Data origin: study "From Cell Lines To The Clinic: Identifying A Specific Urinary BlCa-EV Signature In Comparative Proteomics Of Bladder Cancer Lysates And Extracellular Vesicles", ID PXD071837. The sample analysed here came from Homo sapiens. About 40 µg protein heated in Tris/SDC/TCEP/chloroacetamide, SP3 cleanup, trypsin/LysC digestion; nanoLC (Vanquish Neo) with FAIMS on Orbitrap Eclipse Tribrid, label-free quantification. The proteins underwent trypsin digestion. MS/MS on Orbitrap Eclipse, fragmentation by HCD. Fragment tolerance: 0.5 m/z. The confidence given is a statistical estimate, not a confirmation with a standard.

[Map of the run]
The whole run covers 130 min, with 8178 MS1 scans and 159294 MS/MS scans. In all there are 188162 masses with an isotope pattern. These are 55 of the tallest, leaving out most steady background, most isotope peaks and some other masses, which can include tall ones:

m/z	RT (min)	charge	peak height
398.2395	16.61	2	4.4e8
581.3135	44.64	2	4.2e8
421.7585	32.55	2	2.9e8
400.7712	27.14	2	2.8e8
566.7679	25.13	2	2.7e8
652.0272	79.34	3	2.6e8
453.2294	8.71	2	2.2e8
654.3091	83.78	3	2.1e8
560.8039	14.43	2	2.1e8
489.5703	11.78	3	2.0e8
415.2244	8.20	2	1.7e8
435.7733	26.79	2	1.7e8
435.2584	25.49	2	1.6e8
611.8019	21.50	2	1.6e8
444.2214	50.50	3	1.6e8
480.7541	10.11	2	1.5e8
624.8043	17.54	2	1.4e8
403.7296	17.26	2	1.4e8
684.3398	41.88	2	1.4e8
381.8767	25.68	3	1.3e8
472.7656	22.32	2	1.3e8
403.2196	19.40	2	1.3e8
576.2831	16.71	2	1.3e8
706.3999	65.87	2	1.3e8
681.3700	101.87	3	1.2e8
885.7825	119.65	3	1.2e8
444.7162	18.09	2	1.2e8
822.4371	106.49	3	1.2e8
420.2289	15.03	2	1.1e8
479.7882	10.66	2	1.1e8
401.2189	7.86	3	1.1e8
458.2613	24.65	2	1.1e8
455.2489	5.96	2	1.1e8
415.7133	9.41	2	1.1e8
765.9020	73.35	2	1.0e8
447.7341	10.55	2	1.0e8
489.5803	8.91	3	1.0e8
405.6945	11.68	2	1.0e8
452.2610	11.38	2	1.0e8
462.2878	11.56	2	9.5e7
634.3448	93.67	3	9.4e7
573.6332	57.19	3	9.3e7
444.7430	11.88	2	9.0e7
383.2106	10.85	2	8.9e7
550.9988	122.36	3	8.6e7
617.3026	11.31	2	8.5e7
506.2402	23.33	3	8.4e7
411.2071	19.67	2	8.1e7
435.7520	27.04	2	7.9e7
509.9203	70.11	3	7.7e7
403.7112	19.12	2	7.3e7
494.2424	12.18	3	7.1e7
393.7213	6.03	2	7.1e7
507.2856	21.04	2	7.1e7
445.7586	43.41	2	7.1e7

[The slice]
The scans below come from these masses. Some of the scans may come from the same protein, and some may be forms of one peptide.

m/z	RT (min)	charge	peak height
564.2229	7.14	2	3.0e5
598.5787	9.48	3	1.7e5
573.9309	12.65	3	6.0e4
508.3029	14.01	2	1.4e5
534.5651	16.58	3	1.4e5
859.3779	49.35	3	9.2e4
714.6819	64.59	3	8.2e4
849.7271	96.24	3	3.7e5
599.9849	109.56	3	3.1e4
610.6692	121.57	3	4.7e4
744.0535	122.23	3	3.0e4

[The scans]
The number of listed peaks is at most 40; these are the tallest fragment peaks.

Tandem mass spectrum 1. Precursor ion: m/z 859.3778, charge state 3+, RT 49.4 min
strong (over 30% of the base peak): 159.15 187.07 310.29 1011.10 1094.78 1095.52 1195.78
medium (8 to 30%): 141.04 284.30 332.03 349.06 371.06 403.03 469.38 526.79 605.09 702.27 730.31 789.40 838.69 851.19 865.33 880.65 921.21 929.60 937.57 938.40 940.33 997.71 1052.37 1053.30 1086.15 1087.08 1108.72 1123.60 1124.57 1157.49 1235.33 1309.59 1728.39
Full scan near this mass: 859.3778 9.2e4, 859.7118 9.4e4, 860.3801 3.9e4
Peptide call: GESDPAYQQYQDAAN(+0.98)NLREDYK
Match confidence: 75%
Other possibilities: GESDPAYQQYQDAANN(+0.98)LREDYK [15%]; none of these [10%]
Too few site-determining ions to place the modification firmly.
Annotation, assuming the first: 159.15 a2, 187.07 b2, 310.29 y2, 371.06 b4-H2O, 469.38 y7(2+), 526.79 y8(2+), 702.27 b7-H2O, 730.31 y18(3+), 865.33 y14(2+), 937.57 y7, 1052.37 y8, 1094.78 y18(2+), 1123.60 y9, 1124.57 y9+i, 1195.78 y20(2+), 1309.59 y11

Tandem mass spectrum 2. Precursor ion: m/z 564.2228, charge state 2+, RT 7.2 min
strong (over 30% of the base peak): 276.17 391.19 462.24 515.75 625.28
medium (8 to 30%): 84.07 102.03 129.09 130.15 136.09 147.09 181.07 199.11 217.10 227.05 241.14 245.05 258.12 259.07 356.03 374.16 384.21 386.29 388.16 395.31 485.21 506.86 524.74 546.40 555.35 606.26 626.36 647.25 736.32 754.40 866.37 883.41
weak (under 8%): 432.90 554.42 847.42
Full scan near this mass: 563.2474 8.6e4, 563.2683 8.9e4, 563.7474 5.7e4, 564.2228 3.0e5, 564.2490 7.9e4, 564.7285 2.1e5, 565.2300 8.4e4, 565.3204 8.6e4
Peptide call: EDEEYADEK
Match confidence: 99%
Annotation: 102.03 a1, 129.09 y1-H2O, 136.09 imm Y, 147.09 y1, 217.10 a2, 227.05 b2-H2O, 245.05 b2, 258.12 y2-H2O, 276.17 y2, 356.03 b3-H2O, 374.16 b3, 391.19 y3, 462.24 y4, 485.21 b4-H2O, 555.35 p-H2O(2+), 625.28 y5, 626.36 y5+i, 736.32 y6-H2O, 754.40 y6, 866.37 y7-NH3, 883.41 y7

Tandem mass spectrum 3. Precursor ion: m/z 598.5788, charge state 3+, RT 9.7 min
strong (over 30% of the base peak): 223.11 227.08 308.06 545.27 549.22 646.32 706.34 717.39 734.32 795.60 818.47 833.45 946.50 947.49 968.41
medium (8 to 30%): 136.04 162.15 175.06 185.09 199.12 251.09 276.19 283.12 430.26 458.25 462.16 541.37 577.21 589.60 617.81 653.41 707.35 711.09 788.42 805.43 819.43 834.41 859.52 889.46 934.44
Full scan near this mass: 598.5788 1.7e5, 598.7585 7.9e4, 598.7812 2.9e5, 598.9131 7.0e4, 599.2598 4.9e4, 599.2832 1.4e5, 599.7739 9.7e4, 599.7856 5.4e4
Peptide call: EDEDADGKEVEDADEK
Match confidence: 99%
Annotation: 227.08 b2-H2O, 276.19 y2, 462.16 y4, 577.21 y5, 617.81 y11(2+), 653.41 y12(2+), 706.34 y6, 707.35 y6+i, 711.09 y13(2+), 788.42 y7-NH3, 805.43 y7, 934.44 y8

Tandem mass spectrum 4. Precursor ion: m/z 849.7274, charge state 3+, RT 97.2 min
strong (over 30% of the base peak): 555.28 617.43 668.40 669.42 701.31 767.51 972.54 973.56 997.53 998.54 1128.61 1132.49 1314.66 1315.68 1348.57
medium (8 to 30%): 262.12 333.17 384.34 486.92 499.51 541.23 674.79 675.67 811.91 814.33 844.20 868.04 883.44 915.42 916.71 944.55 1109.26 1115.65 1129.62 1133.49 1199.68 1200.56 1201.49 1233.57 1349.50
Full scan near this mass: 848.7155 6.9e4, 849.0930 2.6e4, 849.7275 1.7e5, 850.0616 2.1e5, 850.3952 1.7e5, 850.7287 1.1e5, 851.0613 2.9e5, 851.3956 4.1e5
Peptide call: DRVAILVDDMADTC(+57.02)GTIC(+57.02)HAADK
Match confidence: 99%
Annotation: 262.12 y2, 333.17 y3, 384.34 b7(2+), 486.92 y9(2+), 499.51 b9(2+), 541.23 y5, 555.28 b5, 617.43 y11(2+), 668.40 b6, 669.42 b6+i, 674.79 y12(2+), 701.31 y6, 767.51 b7, 814.33 y7, 915.42 y8, 972.54 y9, 973.56 y9+i, 997.53 b9, 998.54 b9+i, 1128.61 b10, 1129.62 b10+i, 1132.49 y10, 1133.49 y10+i, 1199.68 b11, 1233.57 y11, 1314.66 b12, 1315.68 b12+i, 1348.57 y12, 1349.50 y12+i

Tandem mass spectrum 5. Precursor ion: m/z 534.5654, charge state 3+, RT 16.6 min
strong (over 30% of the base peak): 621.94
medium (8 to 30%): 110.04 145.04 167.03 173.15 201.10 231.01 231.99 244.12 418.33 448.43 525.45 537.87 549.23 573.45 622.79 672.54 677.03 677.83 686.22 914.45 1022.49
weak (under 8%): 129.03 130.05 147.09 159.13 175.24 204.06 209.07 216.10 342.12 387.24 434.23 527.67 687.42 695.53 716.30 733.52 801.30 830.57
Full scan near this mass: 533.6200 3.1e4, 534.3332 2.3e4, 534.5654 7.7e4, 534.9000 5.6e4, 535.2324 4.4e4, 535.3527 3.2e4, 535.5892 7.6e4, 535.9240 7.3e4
Peptide call: SGSQPAC(+57.02)LDHMQDR
Match confidence: 99%
Annotation: 110.04 imm H, 145.04 b2, 175.24 y1, 204.06 a3, 342.12 b4-H2O, 418.33 y3, 537.87 y8(2+), 549.23 y4, 573.45 y9(2+), 621.94 y10(2+), 677.03 y11-H2O(2+), 686.22 y5, 687.42 y5+i, 914.45 y7

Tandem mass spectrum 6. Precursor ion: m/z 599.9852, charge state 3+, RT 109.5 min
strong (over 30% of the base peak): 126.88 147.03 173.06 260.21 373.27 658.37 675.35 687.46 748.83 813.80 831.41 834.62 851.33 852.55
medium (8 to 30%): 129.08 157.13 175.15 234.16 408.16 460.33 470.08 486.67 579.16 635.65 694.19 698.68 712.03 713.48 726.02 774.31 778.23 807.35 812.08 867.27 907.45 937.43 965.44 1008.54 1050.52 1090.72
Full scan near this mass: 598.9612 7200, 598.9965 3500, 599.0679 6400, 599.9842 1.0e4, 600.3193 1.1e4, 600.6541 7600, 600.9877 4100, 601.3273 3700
Peptide call: GDETYRELFNSILLK
Match confidence: 99%
Annotation: 129.08 y1-H2O, 147.03 y1, 173.06 b2, 260.21 y2, 373.27 y3, 687.46 y6, 698.68 y11(2+), 713.48 b12(2+), 748.83 y12(2+), 813.80 y13(2+), 834.62 y7, 851.33 b7

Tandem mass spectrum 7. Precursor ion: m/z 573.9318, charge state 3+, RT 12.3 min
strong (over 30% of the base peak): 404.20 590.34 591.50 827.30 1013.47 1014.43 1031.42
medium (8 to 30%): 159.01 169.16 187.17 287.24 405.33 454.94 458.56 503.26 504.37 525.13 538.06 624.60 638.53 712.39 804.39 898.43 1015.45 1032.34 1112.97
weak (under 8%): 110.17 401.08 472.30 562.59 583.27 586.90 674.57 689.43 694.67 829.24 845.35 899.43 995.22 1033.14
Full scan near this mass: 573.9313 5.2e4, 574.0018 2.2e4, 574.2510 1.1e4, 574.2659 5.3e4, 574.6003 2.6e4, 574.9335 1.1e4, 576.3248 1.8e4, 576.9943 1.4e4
Peptide call: EGEEREDADVSVTQR
Match confidence: 99%
Annotation: 159.01 a2 or b3(2+), 187.17 b2, 404.20 y3, 405.33 y3+i, 458.56 b8(2+), 503.26 y4, 583.27 b5-H2O, 590.34 y5, 591.50 y5+i, 638.53 y11(2+), 689.43 y6, 804.39 y7, 827.30 b7-H2O, 845.35 b7, 898.43 b8-H2O, 899.43 b8-H2O+i, 1031.42 b9, 1032.34 b9+i

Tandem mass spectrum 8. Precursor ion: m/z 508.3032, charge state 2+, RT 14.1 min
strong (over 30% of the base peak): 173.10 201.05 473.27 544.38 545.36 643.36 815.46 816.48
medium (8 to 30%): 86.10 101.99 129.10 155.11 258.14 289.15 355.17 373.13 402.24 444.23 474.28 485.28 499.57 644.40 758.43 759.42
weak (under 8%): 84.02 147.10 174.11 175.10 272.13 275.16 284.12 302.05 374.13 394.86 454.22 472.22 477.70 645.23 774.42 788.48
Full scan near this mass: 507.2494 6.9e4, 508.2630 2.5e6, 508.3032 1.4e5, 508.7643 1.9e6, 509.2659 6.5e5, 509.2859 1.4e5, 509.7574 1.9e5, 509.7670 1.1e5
Peptide call: KEISRLNR
Match confidence: 85%
Other possibilities: SLALSAAARR [10%]
Another sequence also explains some of the peaks.
Annotation, assuming the first: 86.10 imm L/I, 175.10 y1, 258.14 b2, 272.13 y2-NH3, 289.15 y2, 402.24 y3, 444.23 y7(2+), 499.57 p-H2O(2+), 758.43 y6

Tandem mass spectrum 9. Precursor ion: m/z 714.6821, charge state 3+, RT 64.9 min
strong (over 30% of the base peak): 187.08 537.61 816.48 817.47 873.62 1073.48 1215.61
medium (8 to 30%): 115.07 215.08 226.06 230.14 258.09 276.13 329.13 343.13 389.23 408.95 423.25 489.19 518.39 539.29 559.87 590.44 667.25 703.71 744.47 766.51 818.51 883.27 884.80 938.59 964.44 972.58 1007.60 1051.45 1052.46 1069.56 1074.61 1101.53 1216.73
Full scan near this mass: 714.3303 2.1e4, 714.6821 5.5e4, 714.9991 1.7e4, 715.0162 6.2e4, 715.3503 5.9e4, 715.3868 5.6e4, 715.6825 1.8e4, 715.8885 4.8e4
Peptide call: LPPQSSGVDTSPC(+57.02)PNSPVFR
Match confidence: 90%
Annotation: 408.95 y7(2+), 518.39 y4, 537.61 y9(2+), 667.25 b7, 766.51 b8, 816.48 y7, 817.47 y7+i, 964.44 b10-H2O, 1051.45 b11-H2O, 1069.56 b11, 1073.48 y9, 1074.61 y9+i

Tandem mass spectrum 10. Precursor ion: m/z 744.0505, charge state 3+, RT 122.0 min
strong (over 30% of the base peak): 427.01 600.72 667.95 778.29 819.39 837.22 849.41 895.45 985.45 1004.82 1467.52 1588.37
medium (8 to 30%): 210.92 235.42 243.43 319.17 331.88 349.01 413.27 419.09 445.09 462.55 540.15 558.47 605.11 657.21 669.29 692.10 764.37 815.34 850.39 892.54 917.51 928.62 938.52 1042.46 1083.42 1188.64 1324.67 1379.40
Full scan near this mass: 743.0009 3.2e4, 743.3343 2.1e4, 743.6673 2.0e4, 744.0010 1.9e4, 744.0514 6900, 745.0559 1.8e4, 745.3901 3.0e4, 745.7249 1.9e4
Peptide call: DLESLFHRSEVELAAALSDK
Match confidence: 90%
Annotation: 210.92 b2-H2O, 349.01 y3, 427.01 b4-H2O, 445.09 b4, 540.15 b5-H2O, 558.47 y15(3+) or b5, 667.95 y18(3+), 778.29 b13(2+), 837.22 y15(2+), 849.41 b15(2+), 917.51 y9, 985.45 b18(2+), 1042.46 b19(2+)

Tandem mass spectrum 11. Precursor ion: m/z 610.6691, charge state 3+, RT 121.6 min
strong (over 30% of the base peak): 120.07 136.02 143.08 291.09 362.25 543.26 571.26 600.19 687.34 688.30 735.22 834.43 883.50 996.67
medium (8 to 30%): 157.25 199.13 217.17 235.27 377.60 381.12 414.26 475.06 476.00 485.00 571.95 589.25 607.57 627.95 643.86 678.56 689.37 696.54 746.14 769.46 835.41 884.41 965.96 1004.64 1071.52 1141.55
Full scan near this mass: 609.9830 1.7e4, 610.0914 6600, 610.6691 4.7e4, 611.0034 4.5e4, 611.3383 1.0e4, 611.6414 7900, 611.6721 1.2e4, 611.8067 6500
Peptide call: (+27.99)-VYAILTHGIFSGPAISR
Match confidence: 80%
Other possibilities: none of these [20%]
Annotation: 120.07 imm F, 136.02 imm Y, 291.09 b2, 362.25 b3, 475.06 b4, 543.26 y5, 571.26 y11(2+), 600.19 y6, 678.56 y13(2+), 687.34 y7, 735.22 y14(2+), 834.43 y8, 835.41 y8+i, 883.50 b8, 884.41 b8+i, 996.67 b9, 1004.64 y10, 1141.55 y11

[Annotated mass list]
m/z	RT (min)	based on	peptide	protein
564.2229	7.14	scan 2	EDEEYADEK	HTATSF1
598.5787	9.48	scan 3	EDEDADGKEVEDADEK	HTATSF1
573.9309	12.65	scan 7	EGEEREDADVSVTQR	FANCI
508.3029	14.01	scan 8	KEISRLNR	-
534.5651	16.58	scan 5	SGSQPAC(+57.02)LDHMQDR	BCAR3
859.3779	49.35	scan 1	GESDPAYQQYQDAAN(+0.98)NLREDYK (site uncertain)	PDIA4
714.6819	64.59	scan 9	LPPQSSGVDTSPC(+57.02)PNSPVFR	BCAR3
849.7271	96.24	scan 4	DRVAILVDDMADTC(+57.02)GTIC(+57.02)HAADK	PRPS1 (or a close relative)
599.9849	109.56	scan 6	GDETYRELFNSILLK	DOCK4
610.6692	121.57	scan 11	(+27.99)-VYAILTHGIFSGPAISR (uncertain)	PRPS1 (or a close relative), if the peptide is right
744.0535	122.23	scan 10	DLESLFHRSEVELAAALSDK	LMNB2

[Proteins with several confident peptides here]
- Scans 2 and 3: 2 peptides of 17S U2 SnRNP complex component HTATSF1 (HTATSF1, O43719). These scans cover residues 646-654 and 680-695 of its 755 residues.
- Scans 5 and 9: 2 peptides of Breast cancer anti-estrogen resistance protein 3 (BCAR3, O75815). These scans cover residues 315-328 and 348-367 of its 825 residues.